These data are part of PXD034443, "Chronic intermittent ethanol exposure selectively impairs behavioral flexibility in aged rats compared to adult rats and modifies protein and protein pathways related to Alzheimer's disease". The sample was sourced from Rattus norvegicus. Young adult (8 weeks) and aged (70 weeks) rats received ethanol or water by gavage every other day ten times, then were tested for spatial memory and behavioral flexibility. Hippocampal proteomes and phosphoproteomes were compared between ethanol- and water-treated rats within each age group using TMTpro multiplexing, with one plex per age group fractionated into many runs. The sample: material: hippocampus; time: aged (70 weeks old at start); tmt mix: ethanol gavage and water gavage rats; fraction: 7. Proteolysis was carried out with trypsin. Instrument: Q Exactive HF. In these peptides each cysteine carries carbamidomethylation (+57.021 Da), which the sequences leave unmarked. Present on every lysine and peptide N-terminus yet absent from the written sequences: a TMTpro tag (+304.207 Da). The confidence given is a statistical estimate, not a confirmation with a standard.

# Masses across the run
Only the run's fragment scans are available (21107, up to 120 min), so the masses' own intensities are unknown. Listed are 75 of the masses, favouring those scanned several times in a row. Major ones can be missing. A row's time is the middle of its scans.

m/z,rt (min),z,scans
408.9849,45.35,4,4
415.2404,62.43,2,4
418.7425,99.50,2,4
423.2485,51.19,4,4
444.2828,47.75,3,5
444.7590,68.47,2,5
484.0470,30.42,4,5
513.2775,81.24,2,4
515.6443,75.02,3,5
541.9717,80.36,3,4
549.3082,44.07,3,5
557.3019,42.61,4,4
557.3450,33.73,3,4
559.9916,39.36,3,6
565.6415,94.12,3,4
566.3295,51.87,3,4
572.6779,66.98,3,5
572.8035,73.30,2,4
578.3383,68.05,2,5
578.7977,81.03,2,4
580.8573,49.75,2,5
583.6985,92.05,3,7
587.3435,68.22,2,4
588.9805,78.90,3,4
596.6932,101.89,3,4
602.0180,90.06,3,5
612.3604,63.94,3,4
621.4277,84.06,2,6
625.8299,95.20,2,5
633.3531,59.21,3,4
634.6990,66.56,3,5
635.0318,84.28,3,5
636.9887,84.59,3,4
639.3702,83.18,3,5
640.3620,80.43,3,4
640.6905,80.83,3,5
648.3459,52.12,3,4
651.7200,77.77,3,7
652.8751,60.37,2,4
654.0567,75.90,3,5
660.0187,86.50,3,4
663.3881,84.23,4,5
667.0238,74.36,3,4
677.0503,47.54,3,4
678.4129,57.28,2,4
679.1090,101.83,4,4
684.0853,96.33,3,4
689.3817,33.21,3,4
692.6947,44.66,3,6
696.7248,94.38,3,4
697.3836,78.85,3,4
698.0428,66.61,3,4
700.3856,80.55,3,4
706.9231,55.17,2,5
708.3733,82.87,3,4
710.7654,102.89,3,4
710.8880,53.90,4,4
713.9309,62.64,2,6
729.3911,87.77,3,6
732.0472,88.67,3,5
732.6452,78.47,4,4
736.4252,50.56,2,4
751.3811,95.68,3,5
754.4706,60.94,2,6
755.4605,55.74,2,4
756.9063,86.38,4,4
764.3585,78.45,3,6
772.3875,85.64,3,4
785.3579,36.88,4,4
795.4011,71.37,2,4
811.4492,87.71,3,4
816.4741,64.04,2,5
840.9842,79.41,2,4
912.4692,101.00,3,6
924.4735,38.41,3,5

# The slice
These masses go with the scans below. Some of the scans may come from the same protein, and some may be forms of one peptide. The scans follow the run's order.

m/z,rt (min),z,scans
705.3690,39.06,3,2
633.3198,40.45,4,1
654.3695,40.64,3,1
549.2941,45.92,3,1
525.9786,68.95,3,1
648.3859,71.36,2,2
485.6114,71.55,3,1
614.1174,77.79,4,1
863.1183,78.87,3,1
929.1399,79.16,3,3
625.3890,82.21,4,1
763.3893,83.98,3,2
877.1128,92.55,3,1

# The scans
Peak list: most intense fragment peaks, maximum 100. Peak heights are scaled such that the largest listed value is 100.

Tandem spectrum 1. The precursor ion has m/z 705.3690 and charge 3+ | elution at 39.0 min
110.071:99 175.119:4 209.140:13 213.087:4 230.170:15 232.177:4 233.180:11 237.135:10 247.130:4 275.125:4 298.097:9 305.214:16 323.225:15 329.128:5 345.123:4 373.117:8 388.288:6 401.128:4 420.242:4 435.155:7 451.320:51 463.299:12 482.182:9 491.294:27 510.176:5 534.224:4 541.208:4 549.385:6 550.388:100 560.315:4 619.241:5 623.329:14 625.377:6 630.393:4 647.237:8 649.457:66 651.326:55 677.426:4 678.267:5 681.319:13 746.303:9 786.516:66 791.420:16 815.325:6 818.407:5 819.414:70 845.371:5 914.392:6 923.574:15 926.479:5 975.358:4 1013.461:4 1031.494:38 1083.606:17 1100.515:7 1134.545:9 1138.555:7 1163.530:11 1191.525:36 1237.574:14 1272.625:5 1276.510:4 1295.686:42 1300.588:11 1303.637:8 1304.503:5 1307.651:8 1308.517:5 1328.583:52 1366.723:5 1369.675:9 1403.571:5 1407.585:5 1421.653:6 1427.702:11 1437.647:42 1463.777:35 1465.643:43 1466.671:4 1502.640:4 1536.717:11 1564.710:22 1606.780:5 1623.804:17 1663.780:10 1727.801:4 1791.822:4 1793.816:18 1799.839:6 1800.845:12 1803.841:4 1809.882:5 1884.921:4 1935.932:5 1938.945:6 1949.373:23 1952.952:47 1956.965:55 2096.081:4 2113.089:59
First choice: WCPAPDCHHVVK
Match probability: 99%
Other possibilities: none in contention
Ion assignments: [(110.07, "immonium H"), (209.14, "internal HV-CO"), (213.09, "internal PD"), (237.14, "internal HV"), (247.13, "internal HH-CO"), (275.13, "internal HH"), (298.10, "internal CH"), (305.21, "cleaved tag"), (329.13, "internal CPA"), (373.12, "internal PDC"), (435.16, "internal CHH"), (451.32, "y1"), (463.30, "a1"), (491.29, "b1"), (510.18, "internal PDCH"), (534.22, "internal CHHV"), (541.21, "internal PAPDC"), (550.39, "y2"), (623.33, "a2"), (647.24, "internal PDCHH"), (649.46, "y3"), (651.33, "b2"), (678.27, "internal PAPDCH"), (746.30, "internal PDCHHV"), (786.52, "y4"), (791.42, "a4"), (819.41, "b4"), (923.57, "y5"), (1031.49, "b6"), (1083.61, "y6"), (1163.53, "a7"), (1191.53, "b7"), (1295.69, "y8"), (1300.59, "a8"), (1328.58, "b8"), (1366.72, "y9"), (1437.65, "a9"), (1463.78, "y10"), (1465.64, "b9"), (1536.72, "a10"), (1564.71, "b10"), (1606.78, "y11-NH3"), (1623.80, "y11"), (1663.78, "b11")]

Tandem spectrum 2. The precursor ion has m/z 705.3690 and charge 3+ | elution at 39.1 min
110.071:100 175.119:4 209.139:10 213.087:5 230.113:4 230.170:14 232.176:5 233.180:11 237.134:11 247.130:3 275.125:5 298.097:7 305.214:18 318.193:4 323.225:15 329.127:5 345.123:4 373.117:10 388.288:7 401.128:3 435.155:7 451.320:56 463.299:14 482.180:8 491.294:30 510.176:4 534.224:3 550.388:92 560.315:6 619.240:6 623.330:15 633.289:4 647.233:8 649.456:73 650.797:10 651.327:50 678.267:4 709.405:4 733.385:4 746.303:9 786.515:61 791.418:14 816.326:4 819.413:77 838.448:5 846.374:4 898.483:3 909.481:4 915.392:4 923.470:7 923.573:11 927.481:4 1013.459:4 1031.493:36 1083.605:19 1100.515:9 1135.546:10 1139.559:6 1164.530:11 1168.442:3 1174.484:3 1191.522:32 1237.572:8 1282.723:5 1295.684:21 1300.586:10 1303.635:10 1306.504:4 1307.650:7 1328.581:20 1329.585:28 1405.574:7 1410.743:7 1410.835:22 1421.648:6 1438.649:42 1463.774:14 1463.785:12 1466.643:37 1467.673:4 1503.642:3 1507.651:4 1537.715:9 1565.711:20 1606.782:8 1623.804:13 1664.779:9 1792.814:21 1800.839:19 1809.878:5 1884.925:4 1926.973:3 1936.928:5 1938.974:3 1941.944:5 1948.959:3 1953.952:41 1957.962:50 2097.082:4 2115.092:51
Same precursor as scan 1 and at about the same time. Recurring here: that scan's y2, y3, y4, y5, y6, y8, y10 and y11.
First choice: WCPAPDCHHVVK
Match probability: 99%
Other possibilities: none in contention
Ion assignments: [(110.07, "immonium H"), (209.14, "internal HV-CO"), (213.09, "internal PD"), (237.13, "internal HV"), (247.13, "internal HH-CO"), (275.13, "internal HH"), (298.10, "internal CH"), (305.21, "cleaved tag"), (329.13, "internal CPA"), (373.12, "internal PDC"), (435.16, "internal CHH"), (451.32, "y1"), (463.30, "a1"), (491.29, "b1"), (510.18, "internal PDCH"), (534.22, "internal CHHV"), (550.39, "y2"), (623.33, "a2"), (647.23, "internal PDCHH"), (649.46, "y3"), (651.33, "b2"), (678.27, "internal PAPDCH"), (746.30, "internal PDCHHV"), (786.52, "y4"), (791.42, "a4"), (819.41, "b4"), (923.57, "y5"), (1031.49, "b6"), (1083.61, "y6"), (1191.52, "b7"), (1295.68, "y8"), (1300.59, "a8"), (1328.58, "b8"), (1329.59, "b8 iso1"), (1463.77, "y10"), (1606.78, "y11-NH3"), (1623.80, "y11")]

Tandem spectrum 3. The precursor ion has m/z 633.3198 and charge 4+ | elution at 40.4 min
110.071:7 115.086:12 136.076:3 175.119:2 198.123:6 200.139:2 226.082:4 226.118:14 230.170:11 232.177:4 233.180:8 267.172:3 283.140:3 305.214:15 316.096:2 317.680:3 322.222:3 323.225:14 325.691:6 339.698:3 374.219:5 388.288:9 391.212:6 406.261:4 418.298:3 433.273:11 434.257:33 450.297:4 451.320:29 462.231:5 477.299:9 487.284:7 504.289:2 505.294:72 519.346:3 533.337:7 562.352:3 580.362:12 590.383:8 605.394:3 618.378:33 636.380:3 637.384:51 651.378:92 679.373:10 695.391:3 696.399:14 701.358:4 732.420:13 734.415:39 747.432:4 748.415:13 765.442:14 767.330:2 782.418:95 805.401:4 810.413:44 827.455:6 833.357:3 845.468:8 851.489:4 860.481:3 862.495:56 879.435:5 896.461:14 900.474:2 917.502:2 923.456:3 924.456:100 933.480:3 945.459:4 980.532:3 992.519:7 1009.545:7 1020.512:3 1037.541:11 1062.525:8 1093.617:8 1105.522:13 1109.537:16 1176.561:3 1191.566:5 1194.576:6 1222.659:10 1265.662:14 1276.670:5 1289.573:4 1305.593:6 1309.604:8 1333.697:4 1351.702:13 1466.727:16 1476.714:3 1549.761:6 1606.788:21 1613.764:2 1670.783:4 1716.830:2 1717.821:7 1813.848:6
First choice: EAINQGM(+15.99)DEELERDEK
Match probability: 99%
Other possibilities: none in contention
Ion assignments: [(305.21, "cleaved tag"), (406.26, "a1"), (434.26, "b1"), (451.32, "y1"), (477.30, "a2"), (487.28, "b2-H2O"), (505.29, "b2"), (562.35, "y2-H2O"), (580.36, "y2"), (590.38, "a3"), (618.38, "b3"), (695.39, "y3"), (732.42, "b4"), (851.49, "y4"), (860.48, "b5"), (900.47, "b6-NH3"), (917.50, "b6"), (980.53, "y5"), (1093.62, "y6"), (1222.66, "y7"), (1333.70, "y8-H2O"), (1351.70, "y8"), (1466.73, "y9"), (1549.76, "y10-CH4SO"), (1606.79, "y11-CH4SO"), (1613.76, "y10"), (1670.78, "y11")]

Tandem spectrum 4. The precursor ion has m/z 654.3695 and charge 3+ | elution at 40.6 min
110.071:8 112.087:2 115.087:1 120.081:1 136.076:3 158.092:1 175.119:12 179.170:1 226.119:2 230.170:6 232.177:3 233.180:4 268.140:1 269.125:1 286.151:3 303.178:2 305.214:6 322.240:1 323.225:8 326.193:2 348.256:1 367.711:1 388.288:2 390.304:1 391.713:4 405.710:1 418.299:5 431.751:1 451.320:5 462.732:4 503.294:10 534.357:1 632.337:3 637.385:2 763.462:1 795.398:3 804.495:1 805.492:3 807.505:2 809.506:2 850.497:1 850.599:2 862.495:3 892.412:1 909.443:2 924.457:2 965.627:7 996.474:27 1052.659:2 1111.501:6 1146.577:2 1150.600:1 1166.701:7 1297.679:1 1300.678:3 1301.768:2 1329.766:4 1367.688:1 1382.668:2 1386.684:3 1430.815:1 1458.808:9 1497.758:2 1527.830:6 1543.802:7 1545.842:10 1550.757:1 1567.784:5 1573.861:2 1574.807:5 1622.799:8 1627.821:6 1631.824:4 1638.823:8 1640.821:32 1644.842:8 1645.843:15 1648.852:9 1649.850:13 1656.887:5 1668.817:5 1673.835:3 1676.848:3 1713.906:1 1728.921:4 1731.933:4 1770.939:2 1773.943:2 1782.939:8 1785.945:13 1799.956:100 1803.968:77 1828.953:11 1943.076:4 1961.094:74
First choice: LKN(+0.98)SNYESIQR
Match probability: 99%
Other possibilities: none in contention
Ion assignments: [(112.09, "immonium R-NH3"), (136.08, "immonium Y"), (158.09, "y1-NH3"), (175.12, "y1"), (286.15, "y2-NH3"), (303.18, "y2"), (305.21, "cleaved tag"), (390.30, "a1"), (418.30, "b1"), (503.29, "y4"), (632.34, "y5"), (795.40, "y6"), (850.60, "b2"), (892.41, "y7-NH3"), (909.44, "y7"), (965.63, "b3"), (996.47, "y8"), (1052.66, "b4"), (1111.50, "y9"), (1166.70, "b5"), (1301.77, "a6"), (1329.77, "b6"), (1430.82, "a7"), (1458.81, "b7"), (1527.83, "b8-H2O"), (1543.80, "y10"), (1545.84, "b8"), (1961.09, "precursor")]

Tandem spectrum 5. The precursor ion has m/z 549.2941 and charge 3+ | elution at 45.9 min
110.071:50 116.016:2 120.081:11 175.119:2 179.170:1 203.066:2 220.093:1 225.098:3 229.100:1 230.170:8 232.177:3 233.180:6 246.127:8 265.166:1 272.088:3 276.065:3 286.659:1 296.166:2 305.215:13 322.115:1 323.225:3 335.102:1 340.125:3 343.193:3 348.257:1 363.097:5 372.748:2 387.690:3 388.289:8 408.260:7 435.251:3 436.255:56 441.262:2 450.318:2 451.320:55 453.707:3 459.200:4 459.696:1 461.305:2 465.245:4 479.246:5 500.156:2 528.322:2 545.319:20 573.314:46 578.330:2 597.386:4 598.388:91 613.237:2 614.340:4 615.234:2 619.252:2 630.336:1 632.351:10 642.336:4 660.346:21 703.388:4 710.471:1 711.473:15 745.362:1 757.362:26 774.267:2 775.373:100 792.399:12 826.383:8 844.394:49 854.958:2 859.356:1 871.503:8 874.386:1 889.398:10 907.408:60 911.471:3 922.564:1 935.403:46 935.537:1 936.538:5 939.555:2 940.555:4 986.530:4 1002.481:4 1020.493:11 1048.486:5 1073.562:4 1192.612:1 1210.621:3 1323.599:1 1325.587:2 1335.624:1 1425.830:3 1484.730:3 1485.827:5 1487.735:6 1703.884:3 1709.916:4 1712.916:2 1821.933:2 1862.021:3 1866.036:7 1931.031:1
First choice: MHSDCIFK
Match probability: 99%
Other possibilities: none in contention
Ion assignments: [(110.07, "immonium H"), (120.08, "immonium F"), (203.07, "internal SD"), (225.10, "internal HS"), (276.07, "internal DC"), (305.22, "cleaved tag"), (322.12, "internal HSD-H2O"), (340.13, "internal HSD"), (363.10, "internal SDC"), (408.26, "a1"), (436.26, "b1"), (451.32, "y1"), (459.20, "b5-H2O++"), (500.16, "internal HSDC"), (545.32, "a2"), (573.31, "b2"), (598.39, "y2"), (632.35, "a3"), (642.34, "b3-H2O"), (660.35, "b3"), (711.47, "y3"), (757.36, "b4-H2O"), (775.37, "b4"), (871.50, "y4"), (907.41, "a5"), (935.40, "b5"), (986.53, "y5"), (1020.49, "a6"), (1048.49, "b6"), (1073.56, "y6"), (1192.61, "y7-H2O"), (1210.62, "y7")]

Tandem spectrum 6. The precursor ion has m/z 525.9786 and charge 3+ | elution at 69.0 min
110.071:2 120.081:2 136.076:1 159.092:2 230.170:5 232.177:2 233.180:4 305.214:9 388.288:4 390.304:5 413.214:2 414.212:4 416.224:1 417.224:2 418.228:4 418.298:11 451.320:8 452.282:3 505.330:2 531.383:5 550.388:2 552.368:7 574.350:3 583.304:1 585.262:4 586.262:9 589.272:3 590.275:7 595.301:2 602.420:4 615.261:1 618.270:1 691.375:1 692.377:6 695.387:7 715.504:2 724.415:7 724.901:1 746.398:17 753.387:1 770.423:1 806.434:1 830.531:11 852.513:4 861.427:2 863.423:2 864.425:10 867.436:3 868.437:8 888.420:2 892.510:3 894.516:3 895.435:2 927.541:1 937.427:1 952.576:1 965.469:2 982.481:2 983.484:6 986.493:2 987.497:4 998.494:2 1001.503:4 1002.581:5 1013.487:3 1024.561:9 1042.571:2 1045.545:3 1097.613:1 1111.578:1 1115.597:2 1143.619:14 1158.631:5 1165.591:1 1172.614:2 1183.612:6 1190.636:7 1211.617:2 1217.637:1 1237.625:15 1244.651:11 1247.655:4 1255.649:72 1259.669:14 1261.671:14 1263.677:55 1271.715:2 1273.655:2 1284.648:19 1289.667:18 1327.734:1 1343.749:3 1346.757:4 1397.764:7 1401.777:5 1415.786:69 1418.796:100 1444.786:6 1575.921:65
First choice: IIALDGDTK + a sodium ion in place of a proton (+21.982 Da) (site open)
Match probability: 40%
Other possibilities: none in contention
Ion assignments: [(305.21, "cleaved tag"), (390.30, "a1"), (418.30, "b1"), (451.32, "y1"), (531.38, "b2"), (552.37, "y2"), (602.42, "b3"), (715.50, "b4"), (746.40, "y4"), (830.53, "b5"), (861.43, "y5"), (1024.56, "b7"), (1045.55, "y7"), (1158.63, "y8"), (1575.92, "precursor")]

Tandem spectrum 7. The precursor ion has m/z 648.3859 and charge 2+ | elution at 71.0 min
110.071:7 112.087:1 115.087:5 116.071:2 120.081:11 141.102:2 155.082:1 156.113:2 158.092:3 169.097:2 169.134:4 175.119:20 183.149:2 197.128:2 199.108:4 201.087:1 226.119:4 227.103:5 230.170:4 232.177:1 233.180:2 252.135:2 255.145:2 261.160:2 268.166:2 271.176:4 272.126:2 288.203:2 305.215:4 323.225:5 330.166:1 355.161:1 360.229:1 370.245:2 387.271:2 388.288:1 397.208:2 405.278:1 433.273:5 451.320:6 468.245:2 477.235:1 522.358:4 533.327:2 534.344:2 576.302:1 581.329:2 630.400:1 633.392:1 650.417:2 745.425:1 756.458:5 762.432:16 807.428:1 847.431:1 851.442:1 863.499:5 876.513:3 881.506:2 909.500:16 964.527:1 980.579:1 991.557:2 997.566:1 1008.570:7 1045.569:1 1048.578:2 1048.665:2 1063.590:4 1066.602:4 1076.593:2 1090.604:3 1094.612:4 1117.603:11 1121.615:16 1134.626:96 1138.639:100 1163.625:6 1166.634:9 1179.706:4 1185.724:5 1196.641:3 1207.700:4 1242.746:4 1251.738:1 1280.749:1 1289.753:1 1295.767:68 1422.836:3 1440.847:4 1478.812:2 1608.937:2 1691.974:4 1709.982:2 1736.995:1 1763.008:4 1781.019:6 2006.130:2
First choice: QTDLFVLR
Match probability: 98%
Other possibilities: none in contention
Ion assignments: [(112.09, "immonium R-NH3"), (120.08, "immonium F"), (158.09, "y1-NH3"), (175.12, "y1"), (271.18, "y2-NH3"), (288.20, "y2"), (305.22, "cleaved tag"), (370.25, "y3-NH3"), (387.27, "y3"), (405.28, "a1"), (433.27, "b1"), (534.34, "y4"), (630.40, "y5-NH3"), (745.43, "y6-NH3"), (762.43, "b4"), (863.50, "y7"), (881.51, "a5"), (909.50, "b5"), (980.58, "a6"), (1008.57, "b6"), (1295.77, "precursor")]

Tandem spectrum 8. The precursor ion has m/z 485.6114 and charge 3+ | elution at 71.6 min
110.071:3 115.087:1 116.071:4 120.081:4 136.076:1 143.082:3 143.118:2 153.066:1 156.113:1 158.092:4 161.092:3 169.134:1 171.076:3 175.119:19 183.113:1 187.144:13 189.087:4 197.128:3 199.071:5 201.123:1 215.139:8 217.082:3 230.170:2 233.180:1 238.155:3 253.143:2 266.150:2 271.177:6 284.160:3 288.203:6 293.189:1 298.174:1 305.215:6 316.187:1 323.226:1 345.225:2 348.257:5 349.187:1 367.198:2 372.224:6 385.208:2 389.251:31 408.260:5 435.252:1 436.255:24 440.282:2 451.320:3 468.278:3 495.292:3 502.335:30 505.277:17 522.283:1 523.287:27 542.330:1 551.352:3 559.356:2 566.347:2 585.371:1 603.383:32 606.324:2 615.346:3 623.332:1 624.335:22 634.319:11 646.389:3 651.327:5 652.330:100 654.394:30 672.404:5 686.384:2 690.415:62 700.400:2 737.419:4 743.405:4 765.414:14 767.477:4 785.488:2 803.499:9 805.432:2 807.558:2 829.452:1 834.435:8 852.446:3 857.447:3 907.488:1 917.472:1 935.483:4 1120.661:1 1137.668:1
First choice: MSELSTITLR
Match probability: 99%
Other possibilities: none in contention
Ion assignments: [(158.09, "y1-NH3"), (161.09, "internal ST-CO"), (171.08, "internal ST-H2O"), (175.12, "y1"), (183.11, "internal LS-H2O"), (187.14, "internal TI-CO"), (189.09, "internal ST"), (197.13, "internal TI-H2O"), (199.07, "internal SE-H2O"), (201.12, "internal LS"), (215.14, "internal TI"), (217.08, "internal SE"), (271.18, "y2-NH3"), (288.20, "y2"), (293.19, "y5-H2O++"), (298.17, "internal TIT-H2O"), (305.22, "cleaved tag"), (316.19, "internal TIT"), (372.22, "y3-NH3"), (389.25, "y3"), (408.26, "a1"), (436.26, "b1"), (495.29, "a2"), (502.34, "y4"), (505.28, "b2-H2O"), (523.29, "b2"), (585.37, "y5-H2O"), (603.38, "y5"), (624.34, "a3"), (634.32, "b3-H2O"), (652.33, "b3"), (672.40, "y6-H2O"), (690.42, "y6"), (737.42, "a4"), (765.41, "b4"), (785.49, "y7-H2O"), (803.50, "y7"), (834.44, "b5-H2O"), (852.45, "b5"), (935.48, "b6-H2O")]

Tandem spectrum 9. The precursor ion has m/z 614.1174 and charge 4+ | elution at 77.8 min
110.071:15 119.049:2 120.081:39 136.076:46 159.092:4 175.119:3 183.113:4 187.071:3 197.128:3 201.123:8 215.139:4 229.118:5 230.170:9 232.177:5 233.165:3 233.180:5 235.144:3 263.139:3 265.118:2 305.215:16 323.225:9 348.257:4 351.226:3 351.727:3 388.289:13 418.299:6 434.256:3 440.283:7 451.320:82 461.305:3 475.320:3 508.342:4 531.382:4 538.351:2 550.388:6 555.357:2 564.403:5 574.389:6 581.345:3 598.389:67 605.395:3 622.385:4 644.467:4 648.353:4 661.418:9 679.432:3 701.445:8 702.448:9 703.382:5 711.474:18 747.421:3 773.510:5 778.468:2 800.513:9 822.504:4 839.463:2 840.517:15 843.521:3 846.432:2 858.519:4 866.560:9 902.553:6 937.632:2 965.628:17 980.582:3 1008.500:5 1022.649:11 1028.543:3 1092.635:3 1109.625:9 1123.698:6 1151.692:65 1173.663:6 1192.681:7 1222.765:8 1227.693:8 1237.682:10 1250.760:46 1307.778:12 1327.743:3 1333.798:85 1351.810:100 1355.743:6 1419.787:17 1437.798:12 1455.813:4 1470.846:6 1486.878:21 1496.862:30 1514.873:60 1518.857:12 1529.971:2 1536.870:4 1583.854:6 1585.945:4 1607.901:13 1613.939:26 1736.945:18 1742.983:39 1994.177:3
First choice: EKVGEVTYVELFK
Match probability: 99%
Other possibilities: none in contention
Ion assignments: [(120.08, "immonium F"), (136.08, "immonium Y"), (183.11, "internal VT-H2O"), (187.07, "internal GE"), (201.12, "internal VT"), (229.12, "internal EV"), (235.14, "internal YV-CO"), (263.14, "internal YV"), (265.12, "internal TY"), (305.22, "cleaved tag"), (434.26, "b1"), (451.32, "y1"), (598.39, "y2"), (711.47, "y3"), (822.50, "y4-H2O"), (840.52, "y4"), (866.56, "b2"), (937.63, "a3"), (965.63, "b3"), (1022.65, "b4"), (1123.70, "a5"), (1151.69, "b5"), (1222.77, "a6"), (1250.76, "b6"), (1333.80, "b7-H2O"), (1351.81, "b7"), (1486.88, "a8"), (1496.86, "b8-H2O"), (1514.87, "b8"), (1585.95, "a9"), (1613.94, "b9"), (1742.98, "b10")]

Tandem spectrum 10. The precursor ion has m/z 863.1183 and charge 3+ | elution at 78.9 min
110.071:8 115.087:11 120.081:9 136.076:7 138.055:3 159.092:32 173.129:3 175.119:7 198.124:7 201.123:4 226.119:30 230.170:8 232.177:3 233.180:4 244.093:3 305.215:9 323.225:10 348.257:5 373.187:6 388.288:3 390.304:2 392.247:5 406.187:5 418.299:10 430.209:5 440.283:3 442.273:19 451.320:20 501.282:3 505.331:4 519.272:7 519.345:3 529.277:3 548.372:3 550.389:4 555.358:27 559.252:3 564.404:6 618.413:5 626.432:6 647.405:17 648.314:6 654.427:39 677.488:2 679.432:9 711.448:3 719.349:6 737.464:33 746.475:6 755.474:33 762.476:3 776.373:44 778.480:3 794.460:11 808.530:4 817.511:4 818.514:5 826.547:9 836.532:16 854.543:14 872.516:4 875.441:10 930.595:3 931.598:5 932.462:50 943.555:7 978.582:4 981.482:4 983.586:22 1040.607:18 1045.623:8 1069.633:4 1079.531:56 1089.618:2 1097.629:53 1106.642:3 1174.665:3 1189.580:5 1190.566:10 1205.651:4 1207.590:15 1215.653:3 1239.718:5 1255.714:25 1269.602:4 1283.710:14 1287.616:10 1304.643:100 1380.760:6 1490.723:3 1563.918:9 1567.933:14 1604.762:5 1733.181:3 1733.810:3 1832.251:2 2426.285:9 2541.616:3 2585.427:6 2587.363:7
First choice: HLVTVEGGWPQFGVGAEICAR
Match probability: 99%
Other possibilities: none in contention
Ion assignments: [(110.07, "immonium H"), (120.08, "immonium F"), (159.09, "immonium W"), (173.13, "internal VT-CO"), (175.12, "y1"), (198.12, "internal PQ-CO"), (201.12, "internal VT"), (226.12, "internal PQ"), (244.09, "internal EGG"), (305.22, "cleaved tag"), (373.19, "internal PQF"), (406.19, "y3"), (430.21, "internal PQFG"), (442.27, "b1"), (519.27, "y4"), (529.28, "internal PQFGV"), (555.36, "b2"), (626.43, "a3"), (648.31, "y5"), (654.43, "b3"), (719.35, "y6"), (737.46, "b4-H2O"), (755.47, "b4"), (776.37, "y7"), (826.55, "a5"), (836.53, "b5-H2O"), (854.54, "b5"), (875.44, "y8"), (932.46, "y9"), (983.59, "b6"), (1040.61, "b7"), (1069.63, "a8"), (1079.53, "y10"), (1097.63, "b8"), (1189.58, "y11-H2O"), (1190.57, "y11-NH3"), (1207.59, "y11"), (1255.71, "a9"), (1283.71, "b9"), (1287.62, "y12-NH3"), (1304.64, "y12"), (1380.76, "b10"), (1490.72, "y13"), (1604.76, "y15"), (1733.81, "y16")]

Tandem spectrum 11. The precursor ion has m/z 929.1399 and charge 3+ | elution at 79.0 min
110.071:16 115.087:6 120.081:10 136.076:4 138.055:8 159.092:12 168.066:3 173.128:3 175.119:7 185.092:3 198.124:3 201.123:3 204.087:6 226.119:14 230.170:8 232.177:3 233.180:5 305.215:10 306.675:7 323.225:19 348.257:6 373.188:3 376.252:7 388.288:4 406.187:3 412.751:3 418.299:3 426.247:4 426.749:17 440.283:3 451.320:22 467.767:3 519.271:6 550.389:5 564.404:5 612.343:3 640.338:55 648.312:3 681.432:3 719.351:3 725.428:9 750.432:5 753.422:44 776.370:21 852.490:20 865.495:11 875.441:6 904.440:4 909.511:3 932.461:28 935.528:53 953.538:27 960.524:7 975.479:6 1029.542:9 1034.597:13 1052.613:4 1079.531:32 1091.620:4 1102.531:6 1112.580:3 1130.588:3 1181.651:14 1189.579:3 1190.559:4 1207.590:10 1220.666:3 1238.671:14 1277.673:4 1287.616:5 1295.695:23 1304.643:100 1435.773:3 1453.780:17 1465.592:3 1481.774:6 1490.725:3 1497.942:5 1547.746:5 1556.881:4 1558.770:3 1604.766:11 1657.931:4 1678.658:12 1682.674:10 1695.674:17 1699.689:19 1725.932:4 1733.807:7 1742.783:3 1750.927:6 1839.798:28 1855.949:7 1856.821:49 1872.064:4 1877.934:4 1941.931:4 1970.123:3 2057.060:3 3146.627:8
Relative to scan 10, the neutral mass is about 198.06 Da heavier. Shared peaks include that scan's y8, y9, y10, y11, y12, y13, y15 and y16. Moved by the same mass: that scan's b1 to 640.34 (b3 here), b2 to 753.42 (b4 here), b3 to 852.49 (b5 here), b4 to 953.54 (b6 here), b5 to 1052.61 (b7 here).
First choice: TN(-17.03)HLVTVEGGWPQFGVGAEICAR
Match probability: 70%
Other possibilities: none in contention
Ion assignments: [(110.07, "immonium H"), (120.08, "immonium F"), (159.09, "immonium W"), (173.13, "internal VT-CO"), (175.12, "y1"), (198.12, "internal PQ-CO"), (201.12, "internal VT"), (226.12, "internal PQ"), (305.22, "cleaved tag"), (373.19, "internal PQF"), (406.19, "y3"), (426.75, "b5++"), (519.27, "y4"), (612.34, "a3"), (640.34, "b3"), (648.31, "y5"), (719.35, "y6"), (725.43, "a4"), (753.42, "b4"), (776.37, "y7"), (852.49, "b5"), (875.44, "y8"), (932.46, "y9"), (935.53, "b6-H2O"), (953.54, "b6"), (1034.60, "b7-H2O"), (1052.61, "b7"), (1079.53, "y10"), (1181.65, "b8"), (1189.58, "y11-H2O"), (1207.59, "y11"), (1220.67, "b9-H2O"), (1238.67, "b9"), (1277.67, "b10-H2O"), (1287.62, "y12-NH3"), (1295.70, "b10"), (1304.64, "y12"), (1453.78, "a11"), (1481.77, "b11"), (1490.73, "y13"), (1547.75, "y14"), (1604.77, "y15"), (1733.81, "y16")]

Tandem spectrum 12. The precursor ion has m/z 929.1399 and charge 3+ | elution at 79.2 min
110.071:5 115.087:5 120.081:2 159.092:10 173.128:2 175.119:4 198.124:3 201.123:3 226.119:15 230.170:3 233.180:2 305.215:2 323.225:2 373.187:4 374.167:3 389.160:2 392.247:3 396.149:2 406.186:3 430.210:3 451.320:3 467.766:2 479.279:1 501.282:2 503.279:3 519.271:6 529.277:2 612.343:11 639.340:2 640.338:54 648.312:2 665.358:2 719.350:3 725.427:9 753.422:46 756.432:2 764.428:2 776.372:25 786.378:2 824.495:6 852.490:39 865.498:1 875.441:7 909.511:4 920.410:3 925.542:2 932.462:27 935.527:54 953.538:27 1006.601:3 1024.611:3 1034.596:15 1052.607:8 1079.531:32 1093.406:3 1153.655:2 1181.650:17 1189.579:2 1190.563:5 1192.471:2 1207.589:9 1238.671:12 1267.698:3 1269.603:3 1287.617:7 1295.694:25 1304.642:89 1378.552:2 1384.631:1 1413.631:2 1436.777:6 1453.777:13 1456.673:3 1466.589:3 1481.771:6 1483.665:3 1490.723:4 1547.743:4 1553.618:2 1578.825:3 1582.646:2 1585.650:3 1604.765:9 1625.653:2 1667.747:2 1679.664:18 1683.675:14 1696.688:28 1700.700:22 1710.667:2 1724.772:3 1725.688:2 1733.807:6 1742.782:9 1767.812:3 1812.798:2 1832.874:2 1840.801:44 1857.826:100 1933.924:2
Against scan 10, the neutral mass is about 198.06 Da heavier. Recurring here: scan 10's y8, y9, y10, y11, y12, y13, y15 and y16. Moved by the same mass: that scan's b1 to 640.34 (b3 here), b2 to 753.42 (b4 here), b3 to 852.49 (b5 here), b4 to 953.54 (b6 here), b5 to 1052.61 (b7 here).
First choice: TN(-17.03)HLVTVEGGWPQFGVGAEICAR
Match probability: 60%
Other possibilities: none in contention
Ion assignments: [(110.07, "immonium H"), (120.08, "immonium F"), (159.09, "immonium W"), (173.13, "internal VT-CO"), (175.12, "y1"), (198.12, "internal PQ-CO"), (201.12, "internal VT"), (226.12, "internal PQ"), (305.22, "cleaved tag"), (373.19, "internal PQF"), (389.16, "y3-NH3"), (406.19, "y3"), (430.21, "internal PQFG"), (503.28, "b2"), (519.27, "y4"), (529.28, "internal PQFGV"), (612.34, "a3"), (639.34, "b10-H2O++"), (640.34, "b3"), (648.31, "y5"), (719.35, "y6"), (725.43, "a4"), (753.42, "b4"), (776.37, "y7"), (824.50, "a5"), (852.49, "b5"), (875.44, "y8"), (925.54, "a6"), (932.46, "y9"), (935.53, "b6-H2O"), (953.54, "b6"), (1024.61, "a7"), (1034.60, "b7-H2O"), (1052.61, "b7"), (1079.53, "y10"), (1153.66, "a8"), (1181.65, "b8"), (1189.58, "y11-H2O"), (1207.59, "y11"), (1238.67, "b9"), (1267.70, "a10"), (1287.62, "y12-NH3"), (1295.69, "b10"), (1304.64, "y12"), (1453.78, "a11"), (1481.77, "b11"), (1490.72, "y13"), (1547.74, "y14"), (1578.83, "b12"), (1604.77, "y15"), (1733.81, "y16"), (1832.87, "y17"), (1933.92, "y18")]

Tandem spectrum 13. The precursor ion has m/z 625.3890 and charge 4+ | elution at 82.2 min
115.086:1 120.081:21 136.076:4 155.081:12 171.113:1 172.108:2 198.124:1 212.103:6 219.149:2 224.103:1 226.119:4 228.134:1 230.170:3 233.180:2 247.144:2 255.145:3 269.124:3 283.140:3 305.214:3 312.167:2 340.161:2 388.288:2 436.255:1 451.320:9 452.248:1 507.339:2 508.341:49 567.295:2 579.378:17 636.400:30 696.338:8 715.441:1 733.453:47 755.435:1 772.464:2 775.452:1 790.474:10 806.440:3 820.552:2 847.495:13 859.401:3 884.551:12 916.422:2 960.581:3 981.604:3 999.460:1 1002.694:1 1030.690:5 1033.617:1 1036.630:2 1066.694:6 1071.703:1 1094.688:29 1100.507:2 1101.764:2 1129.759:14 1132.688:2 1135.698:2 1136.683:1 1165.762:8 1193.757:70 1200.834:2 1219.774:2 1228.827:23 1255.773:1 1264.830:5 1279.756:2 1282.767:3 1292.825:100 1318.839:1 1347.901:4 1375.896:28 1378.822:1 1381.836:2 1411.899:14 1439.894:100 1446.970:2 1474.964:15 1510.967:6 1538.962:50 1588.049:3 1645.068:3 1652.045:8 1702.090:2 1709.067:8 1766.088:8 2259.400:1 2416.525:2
First choice: M(+15.99)KPLVVFVLGGPGAGK
Match probability: 99%
Other possibilities: none in contention
Ion assignments: [(120.08, "immonium F"), (155.08, "internal GP"), (171.11, "internal LG"), (212.10, "internal GGP"), (219.15, "internal VF-CO"), (226.12, "internal PGA"), (228.13, "internal LGG"), (247.14, "internal VF"), (269.12, "internal GGPG"), (283.14, "internal GPGA"), (305.21, "cleaved tag"), (451.32, "y1"), (452.25, "b1"), (508.34, "y2"), (579.38, "y3"), (636.40, "y4"), (733.45, "y5"), (790.47, "y6"), (820.55, "b2-CH4SO"), (847.50, "y7"), (884.55, "b2"), (960.58, "y8"), (981.60, "b3"), (1030.69, "b4-CH4SO"), (1066.69, "a4"), (1094.69, "b4"), (1129.76, "b5-CH4SO"), (1165.76, "a5"), (1193.76, "b5"), (1228.83, "b6-CH4SO"), (1264.83, "a6"), (1292.83, "b6"), (1375.90, "b7-CH4SO"), (1411.90, "a7"), (1439.89, "b7"), (1474.96, "b8-CH4SO"), (1510.97, "a8"), (1538.96, "b8"), (1588.05, "b9-CH4SO"), (1645.07, "b10-CH4SO"), (1652.05, "b9"), (1702.09, "b11-CH4SO"), (1709.07, "b10"), (1766.09, "b11")]

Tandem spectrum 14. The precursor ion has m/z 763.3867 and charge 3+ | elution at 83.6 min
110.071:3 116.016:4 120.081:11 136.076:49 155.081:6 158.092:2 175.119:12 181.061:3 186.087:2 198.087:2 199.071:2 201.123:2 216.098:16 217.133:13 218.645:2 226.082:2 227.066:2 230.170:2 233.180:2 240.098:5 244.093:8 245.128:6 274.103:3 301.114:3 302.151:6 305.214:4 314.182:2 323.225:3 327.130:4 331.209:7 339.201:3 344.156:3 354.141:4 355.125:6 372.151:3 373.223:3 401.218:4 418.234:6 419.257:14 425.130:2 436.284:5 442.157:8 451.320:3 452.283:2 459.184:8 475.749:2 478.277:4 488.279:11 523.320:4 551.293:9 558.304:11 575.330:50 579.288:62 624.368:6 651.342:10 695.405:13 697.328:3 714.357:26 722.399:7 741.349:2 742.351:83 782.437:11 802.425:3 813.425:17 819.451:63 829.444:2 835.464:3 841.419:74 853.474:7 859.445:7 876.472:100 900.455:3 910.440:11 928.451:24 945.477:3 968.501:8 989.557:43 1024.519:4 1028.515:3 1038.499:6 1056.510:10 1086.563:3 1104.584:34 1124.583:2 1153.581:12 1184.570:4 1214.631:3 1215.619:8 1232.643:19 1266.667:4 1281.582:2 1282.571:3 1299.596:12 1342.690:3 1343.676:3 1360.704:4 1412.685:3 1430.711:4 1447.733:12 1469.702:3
First choice: NCYVSQQDLGPFPFGVR
Match probability: 99%
Other possibilities: none in contention
Ion assignments: [(120.08, "immonium F"), (136.08, "immonium Y"), (155.08, "internal GP"), (158.09, "y1-NH3"), (175.12, "y1"), (198.09, "internal SQ-H2O"), (216.10, "internal SQ"), (217.13, "internal PF-CO"), (244.09, "internal QD"), (245.13, "internal PF"), (302.15, "internal GPF"), (305.21, "cleaved tag"), (314.18, "y3-NH3"), (331.21, "y3"), (344.16, "internal SQQ"), (372.15, "internal QQD"), (401.22, "internal PFGV"), (419.26, "b1"), (459.18, "internal SQQD"), (478.28, "y4"), (551.29, "a2"), (558.30, "y5-NH3"), (575.33, "y5"), (579.29, "b2"), (714.36, "a3"), (722.40, "y6"), (742.35, "b3"), (802.43, "y7-NH3"), (813.43, "a4"), (819.45, "y7"), (841.42, "b4"), (859.45, "y8-NH3"), (876.47, "y8"), (900.46, "a5"), (910.44, "b5-H2O"), (928.45, "b5"), (989.56, "y9"), (1028.52, "a6"), (1038.50, "b6-H2O"), (1056.51, "b6"), (1086.56, "y10-H2O"), (1104.58, "y10"), (1184.57, "b7"), (1214.63, "y11-H2O"), (1215.62, "y11-NH3"), (1232.64, "y11"), (1281.58, "b8-H2O"), (1282.57, "b8-NH3"), (1299.60, "b8"), (1342.69, "y12-H2O"), (1343.68, "y12-NH3"), (1360.70, "y12"), (1412.69, "b9"), (1430.71, "y13-NH3"), (1447.73, "y13"), (1469.70, "b10")]

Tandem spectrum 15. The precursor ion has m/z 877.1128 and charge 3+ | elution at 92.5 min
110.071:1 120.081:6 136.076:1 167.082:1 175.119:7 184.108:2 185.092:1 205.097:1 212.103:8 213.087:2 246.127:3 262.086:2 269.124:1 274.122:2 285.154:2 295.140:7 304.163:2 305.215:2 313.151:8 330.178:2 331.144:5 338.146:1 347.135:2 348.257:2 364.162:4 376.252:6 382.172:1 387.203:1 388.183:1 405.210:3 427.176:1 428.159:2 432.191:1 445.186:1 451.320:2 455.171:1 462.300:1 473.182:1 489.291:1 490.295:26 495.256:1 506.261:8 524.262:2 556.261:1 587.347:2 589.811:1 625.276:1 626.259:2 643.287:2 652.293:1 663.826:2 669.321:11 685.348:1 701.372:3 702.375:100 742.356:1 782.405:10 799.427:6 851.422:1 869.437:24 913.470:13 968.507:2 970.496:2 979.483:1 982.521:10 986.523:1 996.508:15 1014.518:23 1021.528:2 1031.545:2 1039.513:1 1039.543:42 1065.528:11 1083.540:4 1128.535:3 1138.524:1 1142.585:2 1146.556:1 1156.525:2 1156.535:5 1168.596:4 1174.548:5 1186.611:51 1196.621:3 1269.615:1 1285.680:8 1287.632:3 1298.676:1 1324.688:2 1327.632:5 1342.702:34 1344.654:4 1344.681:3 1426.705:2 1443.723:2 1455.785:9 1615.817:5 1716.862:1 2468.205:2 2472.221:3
First choice: ANPDPNTCLGVFGLSLYTTER
Match probability: 99%
Other possibilities: none in contention
Ion assignments: [(120.08, "immonium F"), (136.08, "immonium Y"), (175.12, "y1"), (184.11, "internal NP-CO"), (185.09, "internal PD-CO"), (205.10, "internal FG"), (212.10, "internal NP"), (213.09, "internal PD"), (246.13, "internal CL-CO"), (262.09, "internal TC"), (274.12, "internal CL"), (295.14, "internal PNT-H2O"), (304.16, "y2"), (305.22, "cleaved tag"), (313.15, "internal PNT"), (331.14, "internal CLG"), (348.26, "a1"), (376.25, "b1"), (387.20, "y3-H2O"), (388.18, "y3-NH3"), (405.21, "y3"), (432.19, "internal TCLG"), (462.30, "a2"), (473.18, "internal PNTC"), (490.30, "b2"), (506.26, "y4"), (587.35, "b3"), (643.29, "internal PNTCLG"), (652.29, "y5-NH3"), (669.32, "y5"), (685.35, "b4-NH3"), (702.38, "b4"), (782.41, "y6"), (799.43, "b5"), (851.42, "y7-H2O"), (869.44, "y7"), (913.47, "b6"), (982.52, "y8"), (986.52, "a7"), (996.51, "b7-H2O"), (1014.52, "b7"), (1021.53, "y9-H2O"), (1039.54, "y9"), (1146.56, "a8"), (1156.54, "b8-H2O"), (1168.60, "y10-H2O"), (1174.55, "b8"), (1186.61, "y10"), (1269.62, "b9-H2O"), (1285.68, "y11"), (1287.63, "b9"), (1324.69, "y12-H2O"), (1327.63, "b10-NH3"), (1342.70, "y12"), (1344.65, "b10"), (1426.71, "b11-NH3"), (1443.72, "b11"), (1455.79, "y13"), (1615.82, "y14"), (1716.86, "y15")]

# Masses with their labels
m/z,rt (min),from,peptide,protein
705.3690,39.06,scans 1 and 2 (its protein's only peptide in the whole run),WCPAPDCHHVVK,Arih1 (rests on one peptide)
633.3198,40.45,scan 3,EAINQGM(+15.99)DEELERDEK,Pdhb
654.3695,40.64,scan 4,LKN(+0.98)SNYESIQR,Pptc7
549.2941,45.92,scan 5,MHSDCIFK,Adcyap1r1
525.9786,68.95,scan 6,"IIALDGDTK and a sodium ion in place of a proton (+21.982 Da), position not fixed by the fragments (only a guess)","Tkt, if the peptide is right"
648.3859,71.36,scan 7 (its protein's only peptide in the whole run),QTDLFVLR,Itfg1 (rests on one peptide)
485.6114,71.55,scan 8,MSELSTITLR,Adcyap1r1
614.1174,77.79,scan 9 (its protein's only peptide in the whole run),EKVGEVTYVELFK,Myef2 (rests on one peptide)
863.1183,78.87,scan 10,HLVTVEGGWPQFGVGAEICAR,Pdhb
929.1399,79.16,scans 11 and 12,TN(-17.03)HLVTVEGGWPQFGVGAEICAR (uncertain),"Pdhb, if the peptide is right"
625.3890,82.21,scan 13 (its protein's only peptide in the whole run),M(+15.99)KPLVVFVLGGPGAGK,Cmpk1 (rests on one peptide)
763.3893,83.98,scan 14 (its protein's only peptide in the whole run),NCYVSQQDLGPFPFGVR,Smpd2 (rests on one peptide)
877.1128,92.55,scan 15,ANPDPNTCLGVFGLSLYTTER,Tra2a

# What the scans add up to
- Scans 3 and 10: 2 peptides of Pyruvate dehydrogenase E1 component subunit beta, mitochondrial (Pdhb, P49432). These scans cover residues 37-52 and 288-308 of its 359 residues. Scans 11 and 12 may belong here too.
- Scans 5 and 8: 2 peptides of Pituitary adenylate cyclase-activating polypeptide type I receptor (Adcyap1r1, P32215). These scans cover residues 20-27 and 396-405 of its 523 residues.